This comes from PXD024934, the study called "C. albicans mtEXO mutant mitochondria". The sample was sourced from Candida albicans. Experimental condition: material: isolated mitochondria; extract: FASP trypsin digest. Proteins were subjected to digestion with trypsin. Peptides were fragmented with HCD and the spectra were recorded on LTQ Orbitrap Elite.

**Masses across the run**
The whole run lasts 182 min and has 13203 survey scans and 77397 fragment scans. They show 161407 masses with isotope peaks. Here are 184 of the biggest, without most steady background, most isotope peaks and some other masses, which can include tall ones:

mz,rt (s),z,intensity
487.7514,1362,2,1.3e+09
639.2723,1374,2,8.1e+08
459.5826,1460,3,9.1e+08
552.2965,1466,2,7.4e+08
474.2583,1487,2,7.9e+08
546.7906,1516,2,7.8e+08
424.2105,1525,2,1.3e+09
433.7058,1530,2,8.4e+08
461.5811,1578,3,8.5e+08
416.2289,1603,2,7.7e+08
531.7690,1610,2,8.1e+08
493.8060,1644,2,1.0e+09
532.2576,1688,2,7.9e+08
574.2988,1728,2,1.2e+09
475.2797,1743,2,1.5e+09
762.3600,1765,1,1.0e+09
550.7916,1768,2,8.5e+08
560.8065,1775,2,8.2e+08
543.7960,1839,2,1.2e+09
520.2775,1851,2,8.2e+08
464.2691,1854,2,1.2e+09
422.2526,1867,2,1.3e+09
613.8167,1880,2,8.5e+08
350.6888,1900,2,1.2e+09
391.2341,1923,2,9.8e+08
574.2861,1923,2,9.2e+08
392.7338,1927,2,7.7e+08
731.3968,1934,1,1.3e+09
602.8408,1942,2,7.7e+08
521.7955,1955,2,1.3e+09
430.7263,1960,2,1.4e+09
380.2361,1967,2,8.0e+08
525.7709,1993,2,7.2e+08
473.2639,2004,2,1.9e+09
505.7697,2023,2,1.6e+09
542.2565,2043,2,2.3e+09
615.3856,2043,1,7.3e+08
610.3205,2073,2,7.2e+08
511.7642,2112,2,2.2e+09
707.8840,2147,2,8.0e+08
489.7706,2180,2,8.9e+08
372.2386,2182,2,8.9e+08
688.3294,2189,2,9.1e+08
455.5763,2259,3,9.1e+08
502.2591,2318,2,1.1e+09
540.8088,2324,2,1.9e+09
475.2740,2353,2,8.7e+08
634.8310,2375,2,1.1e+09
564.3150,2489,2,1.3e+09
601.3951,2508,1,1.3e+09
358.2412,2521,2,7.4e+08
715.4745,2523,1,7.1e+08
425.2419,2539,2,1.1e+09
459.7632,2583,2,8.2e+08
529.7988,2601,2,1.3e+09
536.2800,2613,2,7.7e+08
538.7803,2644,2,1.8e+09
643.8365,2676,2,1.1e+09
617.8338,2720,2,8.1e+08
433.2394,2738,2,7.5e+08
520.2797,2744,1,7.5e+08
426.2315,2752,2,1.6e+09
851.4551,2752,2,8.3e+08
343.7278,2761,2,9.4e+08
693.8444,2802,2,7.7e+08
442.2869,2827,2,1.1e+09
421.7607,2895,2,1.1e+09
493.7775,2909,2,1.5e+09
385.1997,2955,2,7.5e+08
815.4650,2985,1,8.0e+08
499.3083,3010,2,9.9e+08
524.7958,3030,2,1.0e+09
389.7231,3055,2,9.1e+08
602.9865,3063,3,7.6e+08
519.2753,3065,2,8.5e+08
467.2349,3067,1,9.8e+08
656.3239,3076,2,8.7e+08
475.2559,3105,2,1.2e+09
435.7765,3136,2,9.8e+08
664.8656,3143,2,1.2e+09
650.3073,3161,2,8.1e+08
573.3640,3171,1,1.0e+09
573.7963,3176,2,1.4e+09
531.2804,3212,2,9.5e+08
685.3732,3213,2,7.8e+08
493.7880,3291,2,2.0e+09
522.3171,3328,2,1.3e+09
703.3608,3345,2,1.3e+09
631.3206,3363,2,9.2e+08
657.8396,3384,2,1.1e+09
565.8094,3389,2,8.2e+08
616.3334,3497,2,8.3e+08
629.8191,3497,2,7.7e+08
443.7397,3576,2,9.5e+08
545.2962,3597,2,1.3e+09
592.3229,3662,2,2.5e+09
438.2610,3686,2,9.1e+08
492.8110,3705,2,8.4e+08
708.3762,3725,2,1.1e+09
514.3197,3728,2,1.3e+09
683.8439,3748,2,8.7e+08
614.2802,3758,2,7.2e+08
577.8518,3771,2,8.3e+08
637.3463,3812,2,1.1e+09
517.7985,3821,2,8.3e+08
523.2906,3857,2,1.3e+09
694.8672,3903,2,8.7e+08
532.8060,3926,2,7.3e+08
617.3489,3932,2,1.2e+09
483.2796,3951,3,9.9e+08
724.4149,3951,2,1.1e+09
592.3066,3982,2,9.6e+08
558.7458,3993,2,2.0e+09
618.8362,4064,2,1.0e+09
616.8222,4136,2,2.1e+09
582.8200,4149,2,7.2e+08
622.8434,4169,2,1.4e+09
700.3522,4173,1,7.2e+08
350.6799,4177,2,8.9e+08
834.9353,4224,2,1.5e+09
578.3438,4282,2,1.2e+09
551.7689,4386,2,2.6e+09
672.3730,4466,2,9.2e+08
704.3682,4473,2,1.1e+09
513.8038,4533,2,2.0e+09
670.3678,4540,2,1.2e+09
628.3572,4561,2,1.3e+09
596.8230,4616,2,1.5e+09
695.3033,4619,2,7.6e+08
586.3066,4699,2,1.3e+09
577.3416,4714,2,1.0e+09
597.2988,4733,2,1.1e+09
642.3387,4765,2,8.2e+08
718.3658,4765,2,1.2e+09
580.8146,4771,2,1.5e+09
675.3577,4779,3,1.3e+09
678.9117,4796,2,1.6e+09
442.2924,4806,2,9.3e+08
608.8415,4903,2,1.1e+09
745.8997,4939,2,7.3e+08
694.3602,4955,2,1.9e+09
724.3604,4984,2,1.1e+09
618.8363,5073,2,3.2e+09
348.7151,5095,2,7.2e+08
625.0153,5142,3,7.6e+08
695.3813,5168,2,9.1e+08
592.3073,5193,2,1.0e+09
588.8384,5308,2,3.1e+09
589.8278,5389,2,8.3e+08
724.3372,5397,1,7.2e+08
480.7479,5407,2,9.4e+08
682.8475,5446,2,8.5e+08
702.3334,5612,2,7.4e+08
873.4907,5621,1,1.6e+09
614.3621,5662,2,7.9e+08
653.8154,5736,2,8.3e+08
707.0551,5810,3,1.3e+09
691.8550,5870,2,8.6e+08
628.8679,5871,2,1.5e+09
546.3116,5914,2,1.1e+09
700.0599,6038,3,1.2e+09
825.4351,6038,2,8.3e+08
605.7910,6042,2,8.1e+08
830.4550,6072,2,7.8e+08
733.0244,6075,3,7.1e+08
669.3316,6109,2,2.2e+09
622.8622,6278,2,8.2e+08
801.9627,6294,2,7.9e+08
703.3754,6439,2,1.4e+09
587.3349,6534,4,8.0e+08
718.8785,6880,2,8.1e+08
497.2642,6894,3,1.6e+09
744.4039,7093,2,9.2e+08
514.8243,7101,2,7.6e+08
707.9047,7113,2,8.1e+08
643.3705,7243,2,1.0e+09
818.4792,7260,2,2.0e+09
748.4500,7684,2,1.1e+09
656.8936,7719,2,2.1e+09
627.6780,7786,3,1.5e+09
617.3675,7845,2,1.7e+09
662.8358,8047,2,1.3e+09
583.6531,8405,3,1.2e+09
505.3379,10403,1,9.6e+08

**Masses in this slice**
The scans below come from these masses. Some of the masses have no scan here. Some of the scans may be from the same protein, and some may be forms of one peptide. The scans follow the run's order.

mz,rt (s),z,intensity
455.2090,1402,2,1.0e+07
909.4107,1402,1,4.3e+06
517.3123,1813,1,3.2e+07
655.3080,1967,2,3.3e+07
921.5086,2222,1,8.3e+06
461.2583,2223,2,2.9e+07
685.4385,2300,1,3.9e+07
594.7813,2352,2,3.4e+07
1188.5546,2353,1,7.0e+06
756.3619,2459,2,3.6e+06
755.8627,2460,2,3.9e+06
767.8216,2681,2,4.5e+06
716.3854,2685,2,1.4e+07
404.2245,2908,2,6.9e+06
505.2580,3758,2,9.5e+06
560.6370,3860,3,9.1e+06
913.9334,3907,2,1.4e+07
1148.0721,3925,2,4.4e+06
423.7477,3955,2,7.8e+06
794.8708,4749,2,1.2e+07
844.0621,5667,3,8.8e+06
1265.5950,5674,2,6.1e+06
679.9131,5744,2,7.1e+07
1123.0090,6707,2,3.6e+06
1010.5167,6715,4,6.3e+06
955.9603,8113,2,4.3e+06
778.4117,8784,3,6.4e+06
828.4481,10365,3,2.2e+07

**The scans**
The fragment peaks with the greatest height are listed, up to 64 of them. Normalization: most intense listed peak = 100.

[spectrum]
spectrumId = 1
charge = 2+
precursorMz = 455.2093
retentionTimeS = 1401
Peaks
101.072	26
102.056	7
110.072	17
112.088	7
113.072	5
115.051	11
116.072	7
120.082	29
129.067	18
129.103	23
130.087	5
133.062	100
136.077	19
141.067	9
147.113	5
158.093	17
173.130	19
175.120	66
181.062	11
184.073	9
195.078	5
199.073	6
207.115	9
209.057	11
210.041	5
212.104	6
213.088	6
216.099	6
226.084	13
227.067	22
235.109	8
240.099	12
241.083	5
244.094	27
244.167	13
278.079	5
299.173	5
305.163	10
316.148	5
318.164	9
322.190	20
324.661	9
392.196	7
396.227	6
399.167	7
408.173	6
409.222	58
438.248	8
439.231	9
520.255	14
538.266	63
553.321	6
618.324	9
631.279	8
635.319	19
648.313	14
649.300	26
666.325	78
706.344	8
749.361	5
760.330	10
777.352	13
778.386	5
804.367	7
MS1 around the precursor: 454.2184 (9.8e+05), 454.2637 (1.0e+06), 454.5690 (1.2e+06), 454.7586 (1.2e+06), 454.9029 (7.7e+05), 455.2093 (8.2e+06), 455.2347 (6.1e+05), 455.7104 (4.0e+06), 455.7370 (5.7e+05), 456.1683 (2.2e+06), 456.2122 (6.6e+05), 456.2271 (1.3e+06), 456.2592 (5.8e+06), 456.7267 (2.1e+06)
Sequences that fit:
1. DQQESFR | 0.99
Protein: Protein transport protein SEC23 (SEC23, Q5A455)
Fragment matches: 666.325 is y5, 175.120 is y1, 538.266 is y4, 409.222 is y3, 120.082 is imm(F), 244.094 is b2, 649.300 is y5-NH3, 101.072 is imm(Q), 227.067 is b2-NH3, 322.190 is y2, 158.093 is y1-NH3, 648.313 is y5-H2O, 520.255 is y4-H2O, 777.352 is y6-NH3, 226.084 is b2-H2O, 305.163 is y2-NH3, 324.661 is y5-H2O²⁺, 207.115 is int SF-CO, 235.109 is int SF, 112.088 is imm(R-NH3), 392.196 is y3-NH3, 102.056 is imm(E), 216.099 is a2

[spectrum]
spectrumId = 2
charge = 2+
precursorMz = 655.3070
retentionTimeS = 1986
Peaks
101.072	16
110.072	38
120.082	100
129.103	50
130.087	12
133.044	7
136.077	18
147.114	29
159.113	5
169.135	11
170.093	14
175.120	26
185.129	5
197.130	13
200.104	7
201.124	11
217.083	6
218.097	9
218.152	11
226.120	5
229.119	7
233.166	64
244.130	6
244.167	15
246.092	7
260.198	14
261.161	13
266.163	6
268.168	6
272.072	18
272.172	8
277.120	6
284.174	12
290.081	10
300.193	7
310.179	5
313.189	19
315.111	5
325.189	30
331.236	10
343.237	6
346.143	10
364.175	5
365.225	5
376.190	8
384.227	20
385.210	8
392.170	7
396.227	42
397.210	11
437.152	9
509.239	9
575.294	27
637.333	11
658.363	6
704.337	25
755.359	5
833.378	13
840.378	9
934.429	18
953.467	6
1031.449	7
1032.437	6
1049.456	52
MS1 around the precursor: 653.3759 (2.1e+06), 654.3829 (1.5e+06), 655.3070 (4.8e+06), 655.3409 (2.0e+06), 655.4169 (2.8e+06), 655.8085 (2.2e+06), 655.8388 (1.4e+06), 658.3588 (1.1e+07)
Sequences that fit:
1. FIDTEEGGSQAR | 0.99
Protein: Protein transport protein SEC23 (SEC23, Q5A455)
Fragment matches: 120.082 is imm(F), 233.166 is a2, 1049.456 is y10, 575.294 is y6, 175.120 is y1, 704.337 is y7, 934.429 is y9, 101.072 is imm(Q), 833.378 is y8, 261.161 is b2, 376.190 is b3, 1031.449 is y10-H2O, 1032.437 is y10-NH3

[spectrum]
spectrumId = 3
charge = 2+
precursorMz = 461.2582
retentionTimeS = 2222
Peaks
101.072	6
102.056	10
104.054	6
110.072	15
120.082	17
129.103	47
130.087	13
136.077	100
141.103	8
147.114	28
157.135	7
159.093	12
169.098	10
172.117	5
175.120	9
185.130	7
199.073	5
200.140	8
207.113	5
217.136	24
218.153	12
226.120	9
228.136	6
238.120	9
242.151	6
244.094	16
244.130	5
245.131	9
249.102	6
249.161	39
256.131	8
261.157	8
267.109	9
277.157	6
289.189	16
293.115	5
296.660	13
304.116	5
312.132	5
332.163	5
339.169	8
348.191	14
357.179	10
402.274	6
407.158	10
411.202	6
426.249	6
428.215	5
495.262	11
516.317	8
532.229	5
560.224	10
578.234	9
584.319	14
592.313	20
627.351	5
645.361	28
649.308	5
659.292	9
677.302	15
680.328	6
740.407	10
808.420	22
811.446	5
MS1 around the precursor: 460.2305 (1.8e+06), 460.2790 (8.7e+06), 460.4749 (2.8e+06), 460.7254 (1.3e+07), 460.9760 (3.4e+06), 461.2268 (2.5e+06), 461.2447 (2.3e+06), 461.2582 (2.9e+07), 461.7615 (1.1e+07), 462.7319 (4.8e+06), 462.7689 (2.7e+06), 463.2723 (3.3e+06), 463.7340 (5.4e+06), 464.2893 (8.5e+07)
Sequences that fit:
1. LYENIAAK | 0.99
Protein: Protein transport protein SEC23 (SEC23, Q5A455)
Fragment matches: 136.077 is imm(Y), 129.103 is y1-H2O, 249.161 is a2, 645.361 is y6, 147.114 is y1, 808.420 is y7, 289.189 is y3, 130.087 is y1-NH3, 218.153 is y2, 407.158 is int YEN, 102.056 is imm(E), 357.179 is int ENI, 200.140 is y2-H2O, 516.317 is y5, 339.169 is int ENI-H2O, 402.274 is y4, 277.157 is b2, 627.351 is y6-H2O, 428.215 is int ENIA

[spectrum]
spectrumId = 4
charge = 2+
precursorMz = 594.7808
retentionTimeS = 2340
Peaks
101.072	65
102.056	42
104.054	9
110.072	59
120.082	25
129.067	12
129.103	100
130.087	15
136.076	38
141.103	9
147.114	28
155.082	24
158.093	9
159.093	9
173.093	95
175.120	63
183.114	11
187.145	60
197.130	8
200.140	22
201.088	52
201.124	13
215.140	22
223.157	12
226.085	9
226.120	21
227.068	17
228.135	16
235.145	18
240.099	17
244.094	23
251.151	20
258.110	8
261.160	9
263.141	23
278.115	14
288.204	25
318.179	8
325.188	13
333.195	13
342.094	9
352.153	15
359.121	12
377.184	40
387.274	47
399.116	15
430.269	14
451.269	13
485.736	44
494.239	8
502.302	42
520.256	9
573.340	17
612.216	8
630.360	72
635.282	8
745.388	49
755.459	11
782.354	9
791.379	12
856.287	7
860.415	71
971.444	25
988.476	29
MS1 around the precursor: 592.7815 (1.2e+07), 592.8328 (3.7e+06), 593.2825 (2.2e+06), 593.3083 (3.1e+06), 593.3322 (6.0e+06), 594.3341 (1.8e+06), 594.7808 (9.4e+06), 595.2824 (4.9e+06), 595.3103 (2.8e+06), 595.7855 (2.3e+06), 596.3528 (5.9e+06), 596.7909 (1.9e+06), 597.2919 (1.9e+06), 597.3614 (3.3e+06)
Sequences that fit:
1. AEQDDGADVLR | 0.99
Protein: Protein transport protein SEC23 (SEC23, Q5A455)
Fragment matches: 173.093 is a2, 630.360 is y6, 860.415 is y8, 101.072 is imm(Q), 175.120 is y1, 201.088 is b2, 745.388 is y7, 387.274 is y3, 485.736 is y9-H2O²⁺, 502.302 is y4, 102.056 is imm(E), 988.476 is y9, 288.204 is y2, 971.444 is y9-NH3, 244.094 is int DGA, 573.340 is y5, 359.121 is int QDD, 158.093 is y1-NH3

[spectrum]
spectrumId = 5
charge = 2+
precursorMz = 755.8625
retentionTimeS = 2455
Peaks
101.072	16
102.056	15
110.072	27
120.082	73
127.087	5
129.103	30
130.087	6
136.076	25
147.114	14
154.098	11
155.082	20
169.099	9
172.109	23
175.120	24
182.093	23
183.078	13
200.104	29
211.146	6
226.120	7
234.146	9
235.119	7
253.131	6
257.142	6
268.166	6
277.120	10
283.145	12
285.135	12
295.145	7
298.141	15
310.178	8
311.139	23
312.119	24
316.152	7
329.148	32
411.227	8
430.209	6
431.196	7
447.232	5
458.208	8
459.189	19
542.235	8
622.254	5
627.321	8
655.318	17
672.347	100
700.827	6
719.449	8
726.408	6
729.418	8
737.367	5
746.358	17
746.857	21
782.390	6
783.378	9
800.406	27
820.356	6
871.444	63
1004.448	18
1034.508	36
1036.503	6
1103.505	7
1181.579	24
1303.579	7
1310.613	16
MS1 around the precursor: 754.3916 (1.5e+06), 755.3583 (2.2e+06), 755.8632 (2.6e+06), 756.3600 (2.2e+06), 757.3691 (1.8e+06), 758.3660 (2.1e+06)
Sequences that fit:
1. QAEFYAQPQSGQR picked at isotope +1 | 0.99
Protein: Rab GTPase-binding protein (SRO77, Q59RK1)
Fragment matches: 672.347 is y6, 120.082 is imm(F), 871.444 is y8, 1034.508 is y9, 329.148 is b3, 200.104 is b2, 800.406 is y7, 136.076 is imm(Y), 312.119 is b3-NH3, 175.120 is y1, 1181.579 is y10, 172.109 is a2, 182.093 is b2-H2O, 311.139 is b3-H2O, 746.857 is prec-NH3²⁺, 459.189 is b4-NH3, 746.358 is prec-H2O²⁺, 655.318 is y6-NH3, 101.072 is a1, 1310.613 is y11, 102.056 is imm(E), 183.078 is b2-NH3, 277.120 is int EF, 783.378 is y7-NH3, 458.208 is b4-H2O, 226.120 is int QP, 430.209 is y4-NH3, 782.390 is y7-H2O, 447.232 is y4, 622.254 is b5-NH3

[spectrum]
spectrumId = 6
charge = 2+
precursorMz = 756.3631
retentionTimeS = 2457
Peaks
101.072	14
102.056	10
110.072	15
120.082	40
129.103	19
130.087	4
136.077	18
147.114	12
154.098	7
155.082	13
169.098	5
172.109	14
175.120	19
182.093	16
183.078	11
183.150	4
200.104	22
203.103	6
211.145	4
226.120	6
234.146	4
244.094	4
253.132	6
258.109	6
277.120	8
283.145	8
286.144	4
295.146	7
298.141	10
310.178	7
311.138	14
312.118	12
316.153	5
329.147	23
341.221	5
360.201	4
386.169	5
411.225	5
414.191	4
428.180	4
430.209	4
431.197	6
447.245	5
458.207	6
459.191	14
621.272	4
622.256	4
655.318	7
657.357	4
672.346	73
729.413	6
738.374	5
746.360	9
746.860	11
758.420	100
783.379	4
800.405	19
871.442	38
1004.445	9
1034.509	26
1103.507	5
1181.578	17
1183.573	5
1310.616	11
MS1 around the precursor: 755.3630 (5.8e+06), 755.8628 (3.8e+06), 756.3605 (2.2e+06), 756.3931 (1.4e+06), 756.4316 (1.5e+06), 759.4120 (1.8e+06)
Sequences that fit:
1. QAEFYAQPQSGQR picked at isotope +2 | 0.99
Protein: Rab GTPase-binding protein (SRO77, Q59RK1)
Fragment matches: 672.346 is y6, 120.082 is imm(F), 871.442 is y8, 1034.509 is y9, 329.147 is b3, 200.104 is b2, 175.120 is y1, 800.405 is y7, 136.077 is imm(Y), 1181.578 is y10, 182.093 is b2-H2O, 459.191 is b4-NH3, 311.138 is b3-H2O, 101.072 is a1, 172.109 is a2, 312.118 is b3-NH3, 1310.616 is y11, 183.078 is b2-NH3, 746.860 is prec-H2O²⁺ 13C, 102.056 is imm(E), 746.360 is prec-H2O²⁺, 277.120 is int EF, 655.318 is y6-NH3, 458.207 is b4-H2O, 226.120 is int QP, 430.209 is y4-NH3, 621.272 is b5-H2O, 783.379 is y7-NH3, 622.256 is b5-NH3, 360.201 is y3

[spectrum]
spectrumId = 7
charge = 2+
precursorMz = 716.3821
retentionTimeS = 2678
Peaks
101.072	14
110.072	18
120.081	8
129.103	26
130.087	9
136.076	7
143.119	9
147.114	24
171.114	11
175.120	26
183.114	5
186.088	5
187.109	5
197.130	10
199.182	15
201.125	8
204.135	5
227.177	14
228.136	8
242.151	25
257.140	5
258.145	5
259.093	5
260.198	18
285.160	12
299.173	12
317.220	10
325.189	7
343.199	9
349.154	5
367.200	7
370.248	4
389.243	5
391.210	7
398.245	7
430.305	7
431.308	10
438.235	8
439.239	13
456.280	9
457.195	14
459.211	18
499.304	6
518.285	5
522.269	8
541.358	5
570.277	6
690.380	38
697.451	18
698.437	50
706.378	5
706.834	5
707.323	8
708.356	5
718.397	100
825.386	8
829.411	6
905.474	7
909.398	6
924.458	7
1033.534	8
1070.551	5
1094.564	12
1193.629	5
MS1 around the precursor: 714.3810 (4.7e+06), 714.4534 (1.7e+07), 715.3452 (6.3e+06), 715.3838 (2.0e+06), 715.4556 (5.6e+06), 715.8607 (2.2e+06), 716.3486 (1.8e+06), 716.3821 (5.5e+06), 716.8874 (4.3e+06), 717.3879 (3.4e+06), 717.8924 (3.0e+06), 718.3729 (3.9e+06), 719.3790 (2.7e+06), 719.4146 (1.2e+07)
Sequences that fit:
1. TVEELGWDKLNK | 0.40
Protein: CAP-Gly domain-containing protein (CAALFM_C406160WA, A0A1D8PMI5), if the peptide is right
Fragment matches: 129.103 is y1-H2O, 147.114 is y1, 459.211 is b4, 130.087 is y1-NH3, 201.125 is b2, 183.114 is b2-H2O

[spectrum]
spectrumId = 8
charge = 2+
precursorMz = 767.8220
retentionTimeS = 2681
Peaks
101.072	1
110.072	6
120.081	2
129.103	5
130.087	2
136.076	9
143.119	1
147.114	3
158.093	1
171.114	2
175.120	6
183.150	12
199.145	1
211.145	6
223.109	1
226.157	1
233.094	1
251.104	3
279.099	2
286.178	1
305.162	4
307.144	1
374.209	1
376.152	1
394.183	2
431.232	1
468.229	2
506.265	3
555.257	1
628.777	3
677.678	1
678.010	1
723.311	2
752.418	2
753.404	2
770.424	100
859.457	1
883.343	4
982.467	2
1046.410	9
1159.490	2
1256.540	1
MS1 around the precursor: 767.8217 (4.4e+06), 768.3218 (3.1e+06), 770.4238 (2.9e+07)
Sequences that fit:
1. YDPIYC[Carbamidomethyl]SNQSC[Carbamidomethyl]K | 0.99
Protein: Protein transport protein SEC23 (SEC23, Q5A455)
Fragment matches: 1046.410 is y8, 136.076 is imm(Y), 129.103 is y1-H2O, 883.343 is y7, 147.114 is y1, 628.777 is y10²⁺, 251.104 is a2, 723.311 is y6, 1159.490 is y9, 130.087 is y1-NH3, 279.099 is b2, 394.183 is y3, 376.152 is b3, 1256.540 is y10, 307.144 is y2, 101.072 is imm(Q), 374.209 is int PIY

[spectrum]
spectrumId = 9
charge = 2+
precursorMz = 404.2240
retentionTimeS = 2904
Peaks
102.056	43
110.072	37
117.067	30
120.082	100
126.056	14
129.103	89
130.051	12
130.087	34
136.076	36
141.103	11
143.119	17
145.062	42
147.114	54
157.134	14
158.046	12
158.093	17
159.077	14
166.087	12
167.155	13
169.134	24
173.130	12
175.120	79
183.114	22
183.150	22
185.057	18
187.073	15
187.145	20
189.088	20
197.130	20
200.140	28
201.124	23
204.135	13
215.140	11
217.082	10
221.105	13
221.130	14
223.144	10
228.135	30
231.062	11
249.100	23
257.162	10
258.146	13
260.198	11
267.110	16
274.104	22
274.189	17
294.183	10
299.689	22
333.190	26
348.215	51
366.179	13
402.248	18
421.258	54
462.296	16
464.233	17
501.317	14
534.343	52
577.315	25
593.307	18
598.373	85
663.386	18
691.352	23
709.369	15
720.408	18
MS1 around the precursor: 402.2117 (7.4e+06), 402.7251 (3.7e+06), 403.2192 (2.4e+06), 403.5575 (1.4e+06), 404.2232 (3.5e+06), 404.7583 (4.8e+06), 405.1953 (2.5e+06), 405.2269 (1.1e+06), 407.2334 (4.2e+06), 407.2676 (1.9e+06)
Sequences that fit:
1. SGELFVR | 0.99
Protein: Rab GTPase-binding protein (SRO77, Q59RK1)
Fragment matches: 120.082 is imm(F), 175.120 is y1, 421.258 is y3, 534.343 is y4, 102.056 is imm(E), 145.062 is b2, 117.067 is a2, 274.104 is b3, 663.386 is y5, 720.408 is y6, 274.189 is y2, 158.093 is y1-NH3, 257.162 is y2-NH3

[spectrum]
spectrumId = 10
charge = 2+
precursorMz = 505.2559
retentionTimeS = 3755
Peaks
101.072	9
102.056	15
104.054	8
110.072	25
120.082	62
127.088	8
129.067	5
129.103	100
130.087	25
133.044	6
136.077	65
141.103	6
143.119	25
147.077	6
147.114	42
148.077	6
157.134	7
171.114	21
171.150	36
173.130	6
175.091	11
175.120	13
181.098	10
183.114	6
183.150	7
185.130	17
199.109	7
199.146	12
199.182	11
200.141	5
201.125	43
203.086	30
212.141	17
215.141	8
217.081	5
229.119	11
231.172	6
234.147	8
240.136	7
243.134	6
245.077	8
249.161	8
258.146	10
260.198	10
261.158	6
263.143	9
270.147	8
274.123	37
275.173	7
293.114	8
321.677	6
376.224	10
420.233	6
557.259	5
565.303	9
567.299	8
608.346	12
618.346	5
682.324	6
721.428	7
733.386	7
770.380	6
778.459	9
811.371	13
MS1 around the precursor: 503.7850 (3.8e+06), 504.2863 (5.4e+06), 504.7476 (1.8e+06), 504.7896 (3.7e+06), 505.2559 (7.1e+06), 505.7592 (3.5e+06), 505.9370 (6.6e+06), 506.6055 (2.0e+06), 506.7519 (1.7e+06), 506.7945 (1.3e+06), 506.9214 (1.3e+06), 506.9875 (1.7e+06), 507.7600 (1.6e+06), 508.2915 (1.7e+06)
Sequences that fit:
1. VVEDFC[Carbamidomethyl]LK | 0.99
Protein: Rab GTPase-binding protein (SRO77, Q59RK1)
Fragment matches: 129.103 is y1-H2O, 120.082 is imm(F), 147.114 is y1, 171.150 is a2, 130.087 is y1-NH3, 102.056 is imm(E), 811.371 is y6, 199.146 is b2, 260.198 is y2, 567.299 is y4, 133.044 is imm(C(cam)), 420.233 is y3, 682.324 is y5

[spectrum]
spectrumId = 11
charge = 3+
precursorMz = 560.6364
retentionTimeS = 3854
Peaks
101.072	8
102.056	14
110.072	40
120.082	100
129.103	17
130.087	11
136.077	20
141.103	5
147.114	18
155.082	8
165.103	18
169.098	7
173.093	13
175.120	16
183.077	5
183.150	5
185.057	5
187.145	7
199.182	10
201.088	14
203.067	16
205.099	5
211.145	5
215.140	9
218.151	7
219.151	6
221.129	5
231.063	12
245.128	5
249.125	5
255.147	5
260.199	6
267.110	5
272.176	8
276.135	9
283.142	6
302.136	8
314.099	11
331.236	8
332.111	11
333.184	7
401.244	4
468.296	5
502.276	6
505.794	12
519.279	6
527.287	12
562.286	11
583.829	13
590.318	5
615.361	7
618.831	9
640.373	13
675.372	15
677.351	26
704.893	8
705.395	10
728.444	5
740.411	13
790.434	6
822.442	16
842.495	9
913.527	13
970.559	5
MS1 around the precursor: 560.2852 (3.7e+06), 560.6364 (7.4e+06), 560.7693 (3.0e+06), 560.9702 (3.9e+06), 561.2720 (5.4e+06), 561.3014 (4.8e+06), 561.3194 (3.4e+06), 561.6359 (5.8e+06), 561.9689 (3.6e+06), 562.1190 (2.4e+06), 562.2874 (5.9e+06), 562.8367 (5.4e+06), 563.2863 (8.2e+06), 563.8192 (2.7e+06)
Sequences that fit:
1. EAAELLHDRYPLPR | 0.99
Protein: Protein transport protein SEC23 (SEC23, Q5A455)
Fragment matches: 110.072 is imm(H), 136.077 is imm(Y), 175.120 is y1, 201.088 is b2, 102.056 is a1, 583.829 is y9²⁺, 173.093 is a2, 740.411 is y12²⁺, 640.373 is y10²⁺, 527.287 is y8²⁺, 705.395 is y11²⁺ 13C, 704.893 is y11²⁺, 272.176 is y2, 183.077 is b2-H2O, 255.147 is y2-NH3, 401.244 is y6²⁺

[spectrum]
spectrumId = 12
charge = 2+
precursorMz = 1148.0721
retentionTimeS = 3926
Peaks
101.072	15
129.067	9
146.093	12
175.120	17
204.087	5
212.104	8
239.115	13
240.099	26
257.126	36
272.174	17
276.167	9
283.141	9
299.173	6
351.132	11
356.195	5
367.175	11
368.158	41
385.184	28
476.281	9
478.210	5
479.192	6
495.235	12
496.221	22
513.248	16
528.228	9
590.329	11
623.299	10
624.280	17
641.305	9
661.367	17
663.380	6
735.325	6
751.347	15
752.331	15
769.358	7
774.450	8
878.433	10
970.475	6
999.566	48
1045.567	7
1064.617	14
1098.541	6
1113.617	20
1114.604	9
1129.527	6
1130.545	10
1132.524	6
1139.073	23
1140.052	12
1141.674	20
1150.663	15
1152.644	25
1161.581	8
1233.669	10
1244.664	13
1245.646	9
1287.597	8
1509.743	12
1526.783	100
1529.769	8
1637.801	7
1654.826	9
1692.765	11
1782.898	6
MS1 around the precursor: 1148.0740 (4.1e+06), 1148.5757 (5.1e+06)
Sequences that fit:
1. QQQQQQPGQMNPQLANSLTR | 0.99
Protein: Protein transport protein SEC23 (SEC23, Q5A455)
Fragment matches: 1526.783 is y14, 999.566 is y9, 368.158 is b3-NH3, 257.126 is b2, 385.184 is b3, 240.099 is b2-NH3, 1139.073 is prec-H2O²⁺, 496.221 is b4-NH3, 1113.617 is y10, 661.367 is y6, 175.120 is y1, 624.280 is b5-NH3, 513.248 is b4, 101.072 is a1, 751.347 is b6-H2O, 752.331 is b6-NH3, 1244.664 is y11, 239.115 is b2-H2O, 1509.743 is y14-NH3, 495.235 is b4-H2O, 367.175 is b3-H2O, 590.329 is y5, 623.299 is b5-H2O, 276.167 is y2, 1654.826 is y15, 283.141 is int QPG, 476.281 is y4, 641.305 is b5, 528.228 is int PGQMN, 774.450 is y7, 212.104 is int NP, 769.358 is b6, 1637.801 is y15-NH3, 299.173 is int LAN, 1782.898 is y16

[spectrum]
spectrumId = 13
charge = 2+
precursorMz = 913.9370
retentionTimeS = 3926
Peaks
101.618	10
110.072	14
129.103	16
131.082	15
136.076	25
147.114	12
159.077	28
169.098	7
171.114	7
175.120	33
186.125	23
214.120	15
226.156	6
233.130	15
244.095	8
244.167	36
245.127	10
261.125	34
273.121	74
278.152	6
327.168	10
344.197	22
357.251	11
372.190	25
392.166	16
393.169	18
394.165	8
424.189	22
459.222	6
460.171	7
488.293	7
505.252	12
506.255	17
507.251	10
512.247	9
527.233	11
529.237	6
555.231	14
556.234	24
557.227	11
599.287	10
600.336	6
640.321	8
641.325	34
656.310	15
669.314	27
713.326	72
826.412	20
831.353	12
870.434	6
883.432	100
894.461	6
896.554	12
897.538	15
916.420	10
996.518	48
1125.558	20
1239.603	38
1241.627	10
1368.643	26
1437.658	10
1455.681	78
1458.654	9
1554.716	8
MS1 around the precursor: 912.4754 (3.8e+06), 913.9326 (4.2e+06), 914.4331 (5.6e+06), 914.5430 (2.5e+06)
Sequences that fit:
1. SANVSENELGLGGSSSYR | 0.99
Protein: Protein transport protein SEC23 (SEC23, Q5A455)
Fragment matches: 883.432 is y9, 1455.681 is y14, 273.121 is b3, 713.326 is y7, 996.518 is y10, 1239.603 is y12, 175.120 is y1, 159.077 is b2, 1368.643 is y13, 136.076 is imm(Y), 372.190 is b4, 186.125 is int NV-CO, 344.197 is a4, 826.412 is y8, 1125.558 is y11, 214.120 is int NV, 131.082 is a2, 831.353 is b8, 599.287 is y5, 1437.658 is y14-H2O, 245.127 is a3, 512.247 is y4, 244.095 is int EN, 171.114 is int LG, 460.171 is int SENE, 459.222 is b5

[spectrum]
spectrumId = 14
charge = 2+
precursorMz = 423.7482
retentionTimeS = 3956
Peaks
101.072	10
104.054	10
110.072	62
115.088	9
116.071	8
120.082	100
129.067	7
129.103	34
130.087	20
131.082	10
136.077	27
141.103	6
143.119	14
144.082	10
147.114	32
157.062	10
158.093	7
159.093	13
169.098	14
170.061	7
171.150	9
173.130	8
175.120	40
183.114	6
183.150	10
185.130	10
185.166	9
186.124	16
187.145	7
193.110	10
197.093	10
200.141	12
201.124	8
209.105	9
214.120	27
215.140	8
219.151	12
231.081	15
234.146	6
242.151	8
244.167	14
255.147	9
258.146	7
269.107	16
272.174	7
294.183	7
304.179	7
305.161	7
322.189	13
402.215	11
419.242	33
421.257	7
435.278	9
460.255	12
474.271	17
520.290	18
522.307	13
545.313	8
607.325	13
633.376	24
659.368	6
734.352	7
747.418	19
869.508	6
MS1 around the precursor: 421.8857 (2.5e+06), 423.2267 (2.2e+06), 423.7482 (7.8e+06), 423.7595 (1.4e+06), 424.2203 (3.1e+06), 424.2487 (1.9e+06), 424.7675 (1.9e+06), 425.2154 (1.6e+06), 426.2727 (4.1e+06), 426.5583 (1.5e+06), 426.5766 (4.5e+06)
Sequences that fit:
1. VNLTPFR | 0.99
Protein: Rab GTPase-binding protein (SRO77, Q59RK1)
Fragment matches: 120.082 is imm(F), 175.120 is y1, 419.242 is y3, 214.120 is b2, 633.376 is y5, 747.418 is y6, 520.290 is y4, 186.124 is a2, 322.189 is y2, 402.215 is y3-NH3, 197.093 is b2-NH3, 158.093 is y1-NH3, 305.161 is y2-NH3, 304.179 is y2-H2O

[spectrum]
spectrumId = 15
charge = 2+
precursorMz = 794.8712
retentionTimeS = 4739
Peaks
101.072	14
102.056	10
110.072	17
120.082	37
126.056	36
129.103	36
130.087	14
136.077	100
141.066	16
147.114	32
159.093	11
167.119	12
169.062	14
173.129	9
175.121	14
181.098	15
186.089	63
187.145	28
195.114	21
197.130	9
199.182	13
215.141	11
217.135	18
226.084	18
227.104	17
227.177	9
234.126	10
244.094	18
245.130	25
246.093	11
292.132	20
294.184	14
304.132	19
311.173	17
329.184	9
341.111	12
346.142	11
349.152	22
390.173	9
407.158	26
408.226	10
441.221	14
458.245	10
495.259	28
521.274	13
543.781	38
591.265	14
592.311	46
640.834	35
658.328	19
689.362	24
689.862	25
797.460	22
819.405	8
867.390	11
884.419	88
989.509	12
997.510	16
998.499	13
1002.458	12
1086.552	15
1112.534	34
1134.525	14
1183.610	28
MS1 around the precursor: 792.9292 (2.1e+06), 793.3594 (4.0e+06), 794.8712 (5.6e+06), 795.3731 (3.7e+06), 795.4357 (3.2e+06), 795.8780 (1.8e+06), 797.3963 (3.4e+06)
Sequences that fit:
1. ANYQDLPEYSNFK | 0.99
Protein: Protein transport protein SEC23 (SEC23, Q5A455)
Fragment matches: 136.077 is imm(Y), 884.419 is y7, 186.089 is b2, 120.082 is imm(F), 129.103 is y1-H2O, 1112.534 is y9, 147.114 is y1, 495.259 is y4, 407.158 is int YQD, 349.152 is b3, 658.328 is y5, 997.510 is y8, 169.062 is b2-NH3, 101.072 is imm(Q), 130.087 is y1-NH3, 294.184 is y2, 867.390 is y7-NH3, 102.056 is imm(E), 408.226 is y3

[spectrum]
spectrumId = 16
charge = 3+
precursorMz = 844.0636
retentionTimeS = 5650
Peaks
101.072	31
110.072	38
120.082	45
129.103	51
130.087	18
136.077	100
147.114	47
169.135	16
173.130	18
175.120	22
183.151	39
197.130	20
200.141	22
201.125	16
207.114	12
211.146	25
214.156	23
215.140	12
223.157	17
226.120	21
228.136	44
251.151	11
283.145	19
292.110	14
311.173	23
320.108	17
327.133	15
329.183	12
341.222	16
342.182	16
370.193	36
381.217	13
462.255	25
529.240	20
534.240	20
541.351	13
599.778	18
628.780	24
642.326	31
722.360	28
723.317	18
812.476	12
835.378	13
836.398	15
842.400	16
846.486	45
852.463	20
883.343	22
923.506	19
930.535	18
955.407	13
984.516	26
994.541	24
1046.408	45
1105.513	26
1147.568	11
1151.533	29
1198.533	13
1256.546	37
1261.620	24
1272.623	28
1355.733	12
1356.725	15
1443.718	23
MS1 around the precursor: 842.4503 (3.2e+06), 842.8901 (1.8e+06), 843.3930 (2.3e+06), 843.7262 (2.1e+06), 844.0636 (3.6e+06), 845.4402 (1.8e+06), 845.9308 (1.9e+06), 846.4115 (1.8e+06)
Sequences that fit:
1. QREDLPIAAYDPIYC[Carbamidomethyl]SNQSC[Carbamidomethyl]K picked at isotope +2 | 0.99
Protein: Protein transport protein SEC23 (SEC23, Q5A455)
Fragment matches: 136.077 is imm(Y), 129.103 is y1-H2O, 147.114 is y1, 1046.408 is y8, 1256.546 is y10, 370.193 is b6²⁺, 642.326 is b5, 101.072 is a1, 1272.623 is b11, 722.360 is b6-NH3, 462.255 is b8²⁺, 994.541 is b9, 628.780 is y10²⁺, 883.343 is y7, 529.240 is b4, 534.240 is int PIYC[Carbamidomethyl], 852.463 is b7, 923.506 is b8, 130.087 is y1-NH3, 723.317 is y6

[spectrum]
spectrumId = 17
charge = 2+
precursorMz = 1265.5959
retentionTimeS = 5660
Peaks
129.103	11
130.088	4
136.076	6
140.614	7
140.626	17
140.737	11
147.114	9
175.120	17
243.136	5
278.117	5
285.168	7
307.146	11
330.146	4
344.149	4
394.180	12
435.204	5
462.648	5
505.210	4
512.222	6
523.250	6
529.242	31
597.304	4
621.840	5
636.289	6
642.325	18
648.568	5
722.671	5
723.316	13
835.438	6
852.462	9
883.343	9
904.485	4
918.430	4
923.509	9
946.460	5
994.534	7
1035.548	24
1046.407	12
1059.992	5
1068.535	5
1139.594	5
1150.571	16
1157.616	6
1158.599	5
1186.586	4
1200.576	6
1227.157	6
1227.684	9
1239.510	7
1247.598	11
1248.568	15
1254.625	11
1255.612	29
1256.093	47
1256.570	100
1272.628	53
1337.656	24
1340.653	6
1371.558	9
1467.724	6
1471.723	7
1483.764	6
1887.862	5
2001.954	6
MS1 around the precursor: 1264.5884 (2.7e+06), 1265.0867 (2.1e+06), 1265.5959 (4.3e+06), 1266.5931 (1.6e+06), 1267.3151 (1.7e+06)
Sequences that fit:
1. QREDLPIAAYDPIYC[Carbamidomethyl]SNQSC[Carbamidomethyl]K picked at isotope +2 | 0.99
Protein: Protein transport protein SEC23 (SEC23, Q5A455)
Fragment matches: 1256.570 is y10, 1272.628 is b11, 1256.093 is prec-NH3²⁺, 529.242 is b4, 1255.612 is b11-NH3, 642.325 is b5, 723.316 is y6, 1046.407 is y8, 394.180 is y3, 307.146 is y2, 1254.625 is b11-H2O, 129.103 is y1-H2O, 883.343 is y7, 923.509 is b8, 147.114 is y1, 1371.558 is y11, 852.462 is b7, 285.168 is b2, 1239.510 is y10-NH3, 994.534 is b9, 636.289 is y5, 835.438 is b7-NH3, 136.076 is imm(Y), 512.222 is b4-NH3, 1200.576 is y20²⁺, 1157.616 is b10, 1139.594 is b10-H2O, 130.088 is y1-NH3, 330.146 is int SNQ, 505.210 is y4-NH3

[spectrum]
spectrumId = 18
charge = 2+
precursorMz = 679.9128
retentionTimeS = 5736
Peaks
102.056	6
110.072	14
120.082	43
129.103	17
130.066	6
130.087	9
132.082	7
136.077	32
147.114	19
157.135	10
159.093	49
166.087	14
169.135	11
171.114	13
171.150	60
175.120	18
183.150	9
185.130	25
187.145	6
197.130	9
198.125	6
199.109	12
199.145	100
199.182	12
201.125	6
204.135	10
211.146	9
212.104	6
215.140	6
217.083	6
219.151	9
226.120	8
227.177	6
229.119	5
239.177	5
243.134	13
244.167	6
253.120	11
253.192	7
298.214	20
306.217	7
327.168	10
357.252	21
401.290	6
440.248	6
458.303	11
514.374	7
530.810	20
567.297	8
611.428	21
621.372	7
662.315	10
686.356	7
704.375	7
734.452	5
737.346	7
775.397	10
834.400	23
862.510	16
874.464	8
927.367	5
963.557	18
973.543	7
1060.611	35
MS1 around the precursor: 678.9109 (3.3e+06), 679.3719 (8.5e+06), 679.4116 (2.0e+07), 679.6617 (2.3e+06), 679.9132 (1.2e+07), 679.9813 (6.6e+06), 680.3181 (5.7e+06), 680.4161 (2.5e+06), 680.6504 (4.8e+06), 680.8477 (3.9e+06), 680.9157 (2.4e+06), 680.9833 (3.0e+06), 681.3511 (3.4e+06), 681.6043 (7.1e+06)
Sequences that fit:
1. VVVPTGALYTPLK picked at isotope +1 | 0.99
Protein: Protein transport protein SEC23 (SEC23, Q5A455)
Fragment matches: 199.145 is b2, 171.150 is a2, 1060.611 is y10, 136.077 is imm(Y), 185.130 is int AL, 357.252 is y3, 298.214 is b3, 530.810 is y10²⁺, 147.114 is y1, 963.557 is y9, 129.103 is y1-H2O, 862.510 is y8, 171.114 is int PT-CO, 199.109 is int PT, 169.135 is int VP-CO, 458.303 is y4, 157.135 is int AL-CO, 327.168 is int PTGA, 211.146 is int PL, 197.130 is int VP, 183.150 is int PL-CO, 130.087 is y1-NH3, 734.452 is y6

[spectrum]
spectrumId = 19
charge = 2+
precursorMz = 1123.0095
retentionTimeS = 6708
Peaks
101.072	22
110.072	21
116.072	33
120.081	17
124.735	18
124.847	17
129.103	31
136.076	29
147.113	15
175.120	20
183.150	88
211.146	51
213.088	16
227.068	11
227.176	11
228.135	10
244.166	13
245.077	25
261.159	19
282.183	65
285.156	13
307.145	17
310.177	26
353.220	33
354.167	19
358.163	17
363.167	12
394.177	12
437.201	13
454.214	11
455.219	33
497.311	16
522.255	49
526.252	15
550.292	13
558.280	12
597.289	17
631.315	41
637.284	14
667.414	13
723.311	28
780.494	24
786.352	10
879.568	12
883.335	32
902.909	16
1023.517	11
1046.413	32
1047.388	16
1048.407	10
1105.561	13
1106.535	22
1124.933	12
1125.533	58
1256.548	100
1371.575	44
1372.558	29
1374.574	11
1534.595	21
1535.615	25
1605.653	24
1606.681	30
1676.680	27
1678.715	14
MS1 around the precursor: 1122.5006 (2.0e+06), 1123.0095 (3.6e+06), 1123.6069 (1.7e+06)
Sequences that fit:
1. EDLPIAAYDPIYC[Carbamidomethyl]SNQSC[Carbamidomethyl]K picked at isotope +1 | 0.99
Protein: Protein transport protein SEC23 (SEC23, Q5A455)
Fragment matches: 1256.548 is y10, 282.183 is int PIA, 1371.575 is y11, 631.315 is int PIAAYD, 353.220 is int PIAA, 455.219 is b4, 1046.413 is y8, 883.335 is y7, 129.103 is y1-H2O, 136.076 is imm(Y), 723.311 is y6, 245.077 is b2, 1605.653 is y13, 101.072 is imm(Q), 307.145 is y2, 358.163 is b3, 147.113 is y1, 437.201 is b4-H2O, 550.292 is b5-H2O, 394.177 is y3, 227.068 is b2-H2O

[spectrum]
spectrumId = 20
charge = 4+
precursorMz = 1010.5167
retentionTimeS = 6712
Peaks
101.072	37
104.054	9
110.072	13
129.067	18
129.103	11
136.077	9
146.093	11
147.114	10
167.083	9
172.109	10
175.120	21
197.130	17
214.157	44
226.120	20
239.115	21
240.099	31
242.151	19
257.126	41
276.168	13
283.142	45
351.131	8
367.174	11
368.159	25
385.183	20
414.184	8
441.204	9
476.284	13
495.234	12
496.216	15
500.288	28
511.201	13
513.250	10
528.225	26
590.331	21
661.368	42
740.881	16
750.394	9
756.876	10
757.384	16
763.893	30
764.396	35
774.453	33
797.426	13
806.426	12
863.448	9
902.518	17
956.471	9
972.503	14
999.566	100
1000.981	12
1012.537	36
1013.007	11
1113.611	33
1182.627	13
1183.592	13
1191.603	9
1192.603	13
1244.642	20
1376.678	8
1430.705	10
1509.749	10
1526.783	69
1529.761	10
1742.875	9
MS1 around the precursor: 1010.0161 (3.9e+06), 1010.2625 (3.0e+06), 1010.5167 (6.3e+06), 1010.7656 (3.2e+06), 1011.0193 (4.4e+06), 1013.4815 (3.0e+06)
Sequences that fit:
1. QISEMLNRPISTQLMQQQQQQPGQMNPQLANSLTR picked at isotope +2 | 0.75
Protein: Protein transport protein SEC23 (SEC23, Q5A455), if the peptide is right
Fragment matches: 999.566 is y9, 1526.783 is y14, 283.142 is int QPG, 214.157 is a2, 661.368 is y6, 257.126 is int QQ, 101.072 is a1, 764.396 is y14²⁺ 13C, 1113.611 is y10, 774.453 is y7, 763.893 is y14²⁺, 500.288 is y9²⁺, 528.225 is int PGQMN, 590.331 is y5, 175.120 is y1, 385.183 is int QQQ, 1244.642 is y11, 226.120 is int QP, 242.151 is b2, 902.518 is y8, 740.881 is b13-H2O²⁺, 972.503 is b8, 276.168 is y2, 1183.592 is b20-NH3²⁺, 1182.627 is b10, 797.426 is b14-H2O²⁺, 476.284 is y4, 806.426 is b14²⁺, 1509.749 is y14-NH3, 1742.875 is b15, 863.448 is b15-NH3²⁺, 441.204 is b4-NH3, 104.054 is imm(M), 414.184 is int PGQM

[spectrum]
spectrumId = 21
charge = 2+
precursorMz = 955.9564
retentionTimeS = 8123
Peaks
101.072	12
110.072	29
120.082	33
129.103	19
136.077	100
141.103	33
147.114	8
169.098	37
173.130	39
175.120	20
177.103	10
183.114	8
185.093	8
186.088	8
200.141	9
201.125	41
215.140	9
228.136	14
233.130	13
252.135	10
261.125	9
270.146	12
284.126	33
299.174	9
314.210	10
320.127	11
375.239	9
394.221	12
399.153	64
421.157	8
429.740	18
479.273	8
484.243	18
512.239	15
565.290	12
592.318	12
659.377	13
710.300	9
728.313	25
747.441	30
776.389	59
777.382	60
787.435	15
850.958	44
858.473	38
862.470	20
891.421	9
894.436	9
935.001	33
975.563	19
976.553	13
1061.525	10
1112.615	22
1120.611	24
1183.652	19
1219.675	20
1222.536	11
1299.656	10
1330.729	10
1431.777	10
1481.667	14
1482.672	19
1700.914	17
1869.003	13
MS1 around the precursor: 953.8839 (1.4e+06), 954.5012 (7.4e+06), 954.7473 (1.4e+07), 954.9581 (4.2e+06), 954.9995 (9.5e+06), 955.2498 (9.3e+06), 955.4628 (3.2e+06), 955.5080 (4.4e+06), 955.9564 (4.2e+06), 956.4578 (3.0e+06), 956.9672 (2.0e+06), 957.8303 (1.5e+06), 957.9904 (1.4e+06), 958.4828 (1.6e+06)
Sequences that fit:
1. SILN[Deamidated]PYC[Carbamidomethyl]AVDPNGFWR picked at isotope +1 | 0.85
Protein: Protein transport protein SEC23 (SEC23, Q5A455)
Fragment matches: 136.077 is imm(Y), 776.389 is y6, 201.125 is b2, 173.130 is a2, 120.082 is imm(F), 175.120 is y1, 1482.672 is y12 13C, 1481.667 is y12, 565.290 is y4, 314.210 is b3, 1061.525 is y9, 891.421 is y7, 421.157 is int PYC[Carbamidomethyl], 183.114 is b2-H2O

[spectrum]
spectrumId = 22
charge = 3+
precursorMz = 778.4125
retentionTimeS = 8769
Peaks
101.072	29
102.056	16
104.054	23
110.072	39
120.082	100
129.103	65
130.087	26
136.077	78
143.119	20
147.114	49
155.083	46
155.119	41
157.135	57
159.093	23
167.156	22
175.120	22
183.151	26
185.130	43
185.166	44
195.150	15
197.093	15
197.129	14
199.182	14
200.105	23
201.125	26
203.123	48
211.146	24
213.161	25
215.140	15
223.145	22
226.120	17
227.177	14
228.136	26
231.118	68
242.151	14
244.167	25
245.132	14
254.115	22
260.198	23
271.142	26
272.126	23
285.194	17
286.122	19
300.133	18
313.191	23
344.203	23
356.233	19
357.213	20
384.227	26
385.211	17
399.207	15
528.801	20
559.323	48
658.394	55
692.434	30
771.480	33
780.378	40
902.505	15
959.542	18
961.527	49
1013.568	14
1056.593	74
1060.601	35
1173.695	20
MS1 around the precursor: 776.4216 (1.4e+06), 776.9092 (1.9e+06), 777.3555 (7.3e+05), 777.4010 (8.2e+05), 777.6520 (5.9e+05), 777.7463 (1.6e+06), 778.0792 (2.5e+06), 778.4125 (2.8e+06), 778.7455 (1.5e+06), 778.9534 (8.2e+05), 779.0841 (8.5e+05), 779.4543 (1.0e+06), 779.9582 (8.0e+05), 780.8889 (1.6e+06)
Sequences that fit:
1. VMLFAAGPC[Carbamidomethyl]TLNPGMIVGNQLK picked at isotope +2 | 0.90
Protein: Protein transport protein SEC23 (SEC23, Q5A455)
Fragment matches: 120.082 is imm(F), 1056.593 is y10, 231.118 is b2, 129.103 is y1-H2O, 658.394 is y6, 147.114 is y1, 203.123 is a2, 559.323 is y5, 771.480 is y7, 101.072 is imm(Q), 130.087 is y1-NH3, 271.142 is int VGN, 384.227 is int IVGN, 200.105 is int AAG, 104.054 is imm(M), 344.203 is b3, 260.198 is y2, 528.801 is y10²⁺, 286.122 is int PGM, 300.133 is int GNQ, 959.542 is y9, 226.120 is int AGP, 399.207 is int PGMI

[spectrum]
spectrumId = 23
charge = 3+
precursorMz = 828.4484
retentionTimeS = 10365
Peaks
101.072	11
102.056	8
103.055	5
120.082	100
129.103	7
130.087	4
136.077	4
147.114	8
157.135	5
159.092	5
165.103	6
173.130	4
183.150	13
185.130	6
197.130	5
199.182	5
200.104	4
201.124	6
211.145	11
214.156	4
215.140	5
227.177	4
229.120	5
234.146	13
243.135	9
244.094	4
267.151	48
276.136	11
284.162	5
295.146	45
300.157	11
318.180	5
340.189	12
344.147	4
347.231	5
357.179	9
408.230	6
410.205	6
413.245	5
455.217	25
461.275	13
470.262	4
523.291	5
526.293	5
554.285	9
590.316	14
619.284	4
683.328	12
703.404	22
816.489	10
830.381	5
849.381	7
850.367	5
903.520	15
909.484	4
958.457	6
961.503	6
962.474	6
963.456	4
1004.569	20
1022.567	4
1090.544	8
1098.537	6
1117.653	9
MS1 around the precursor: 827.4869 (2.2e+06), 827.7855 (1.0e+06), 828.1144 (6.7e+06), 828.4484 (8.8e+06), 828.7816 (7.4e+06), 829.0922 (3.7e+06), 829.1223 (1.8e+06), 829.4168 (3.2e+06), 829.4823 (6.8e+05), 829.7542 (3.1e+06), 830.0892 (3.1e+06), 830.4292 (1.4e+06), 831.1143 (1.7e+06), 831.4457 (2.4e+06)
Sequences that fit:
1. FFLPLEDVEFQLTSILENLSK picked at isotope +1 | 0.99
Protein: Protein transport protein SEC23 (SEC23, Q5A455)
Fragment matches: 120.082 is imm(F), 267.151 is a2, 295.146 is b2, 455.217 is int PLED, 703.404 is y6, 1004.569 is y9, 903.520 is y8, 590.316 is y5, 234.146 is y2, 183.150 is int LP-CO, 461.275 is y4, 340.189 is int PLE, 683.328 is int PLEDVE, 101.072 is imm(Q), 276.136 is int FQ, 211.145 is int LP, 816.489 is y7, 1117.653 is y10, 357.179 is int LEN, 554.285 is int PLEDV, 243.135 is int LE, 1090.544 is b9, 102.056 is imm(E), 147.114 is y1, 129.103 is y1-H2O, 201.124 is int SI, 408.230 is b3, 961.503 is b8, 215.140 is int LT, 347.231 is y3, 197.130 is int LT-H2O, 229.120 is int VE, 199.182 is int IL-CO, 173.130 is int SI-CO, 227.177 is int IL, 344.147 is int EDV, 244.094 is int EN, 130.087 is y1-NH3, 470.262 is int ILEN

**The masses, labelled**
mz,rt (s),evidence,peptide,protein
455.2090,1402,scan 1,DQQESFR,SEC23
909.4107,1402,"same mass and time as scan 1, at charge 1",DQQESFR,SEC23
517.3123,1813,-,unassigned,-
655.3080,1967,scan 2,FIDTEEGGSQAR,SEC23
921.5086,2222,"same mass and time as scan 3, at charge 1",LYENIAAK,SEC23
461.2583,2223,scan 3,LYENIAAK,SEC23
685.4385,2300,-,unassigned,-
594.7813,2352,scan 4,AEQDDGADVLR,SEC23
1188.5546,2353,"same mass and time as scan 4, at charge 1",AEQDDGADVLR,SEC23
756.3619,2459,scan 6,QAEFYAQPQSGQR picked at isotope +2,SRO77
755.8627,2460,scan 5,QAEFYAQPQSGQR picked at isotope +1,SRO77
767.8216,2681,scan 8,YDPIYC[Carbamidomethyl]SNQSC[Carbamidomethyl]K,SEC23
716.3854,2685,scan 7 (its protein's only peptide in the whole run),TVEELGWDKLNK (only a guess),"CAP-Gly domain-containing protein (A0A1D8PMI5), if the peptide is right (rests on one peptide)"
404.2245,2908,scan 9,SGELFVR,SRO77
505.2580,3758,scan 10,VVEDFC[Carbamidomethyl]LK,SRO77
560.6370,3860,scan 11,EAAELLHDRYPLPR,SEC23
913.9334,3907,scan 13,SANVSENELGLGGSSSYR,SEC23
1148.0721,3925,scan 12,QQQQQQPGQMNPQLANSLTR,SEC23
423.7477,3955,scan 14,VNLTPFR,SRO77
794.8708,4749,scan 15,ANYQDLPEYSNFK,SEC23
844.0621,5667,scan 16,QREDLPIAAYDPIYC[Carbamidomethyl]SNQSC[Carbamidomethyl]K picked at isotope +2,SEC23
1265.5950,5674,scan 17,QREDLPIAAYDPIYC[Carbamidomethyl]SNQSC[Carbamidomethyl]K picked at isotope +2,SEC23
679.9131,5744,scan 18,VVVPTGALYTPLK picked at isotope +1,SEC23
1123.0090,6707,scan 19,EDLPIAAYDPIYC[Carbamidomethyl]SNQSC[Carbamidomethyl]K picked at isotope +1,SEC23
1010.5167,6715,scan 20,QISEMLNRPISTQLMQQQQQQPGQMNPQLANSLTR picked at isotope +2 (uncertain),"SEC23, if the peptide is right"
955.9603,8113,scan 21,SILN[Deamidated]PYC[Carbamidomethyl]AVDPNGFWR picked at isotope +1,SEC23
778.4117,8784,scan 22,VMLFAAGPC[Carbamidomethyl]TLNPGMIVGNQLK picked at isotope +2,SEC23
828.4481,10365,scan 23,FFLPLEDVEFQLTSILENLSK picked at isotope +1,SEC23

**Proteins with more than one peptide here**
- Scans 1, 2, 3, 4, 8, 11, 12, 13, 15, 16, 17, 18, 19, 21, 22 and 23: 15 peptides of Protein transport protein SEC23 (SEC23, Q5A455). These scans cover residues 29-78, 208-248, 285-306, 329-336, 429-446, 528-538, 557-563, 664-676 and 685-710 of its 762 residues. Scan 20 may belong here too.
- Scans 5, 6, 9, 10 and 14: 4 peptides of Rab GTPase-binding protein (SRO77, Q59RK1). These scans cover residues 164-170, 364-376, 823-830 and 893-899 of its 1076 residues.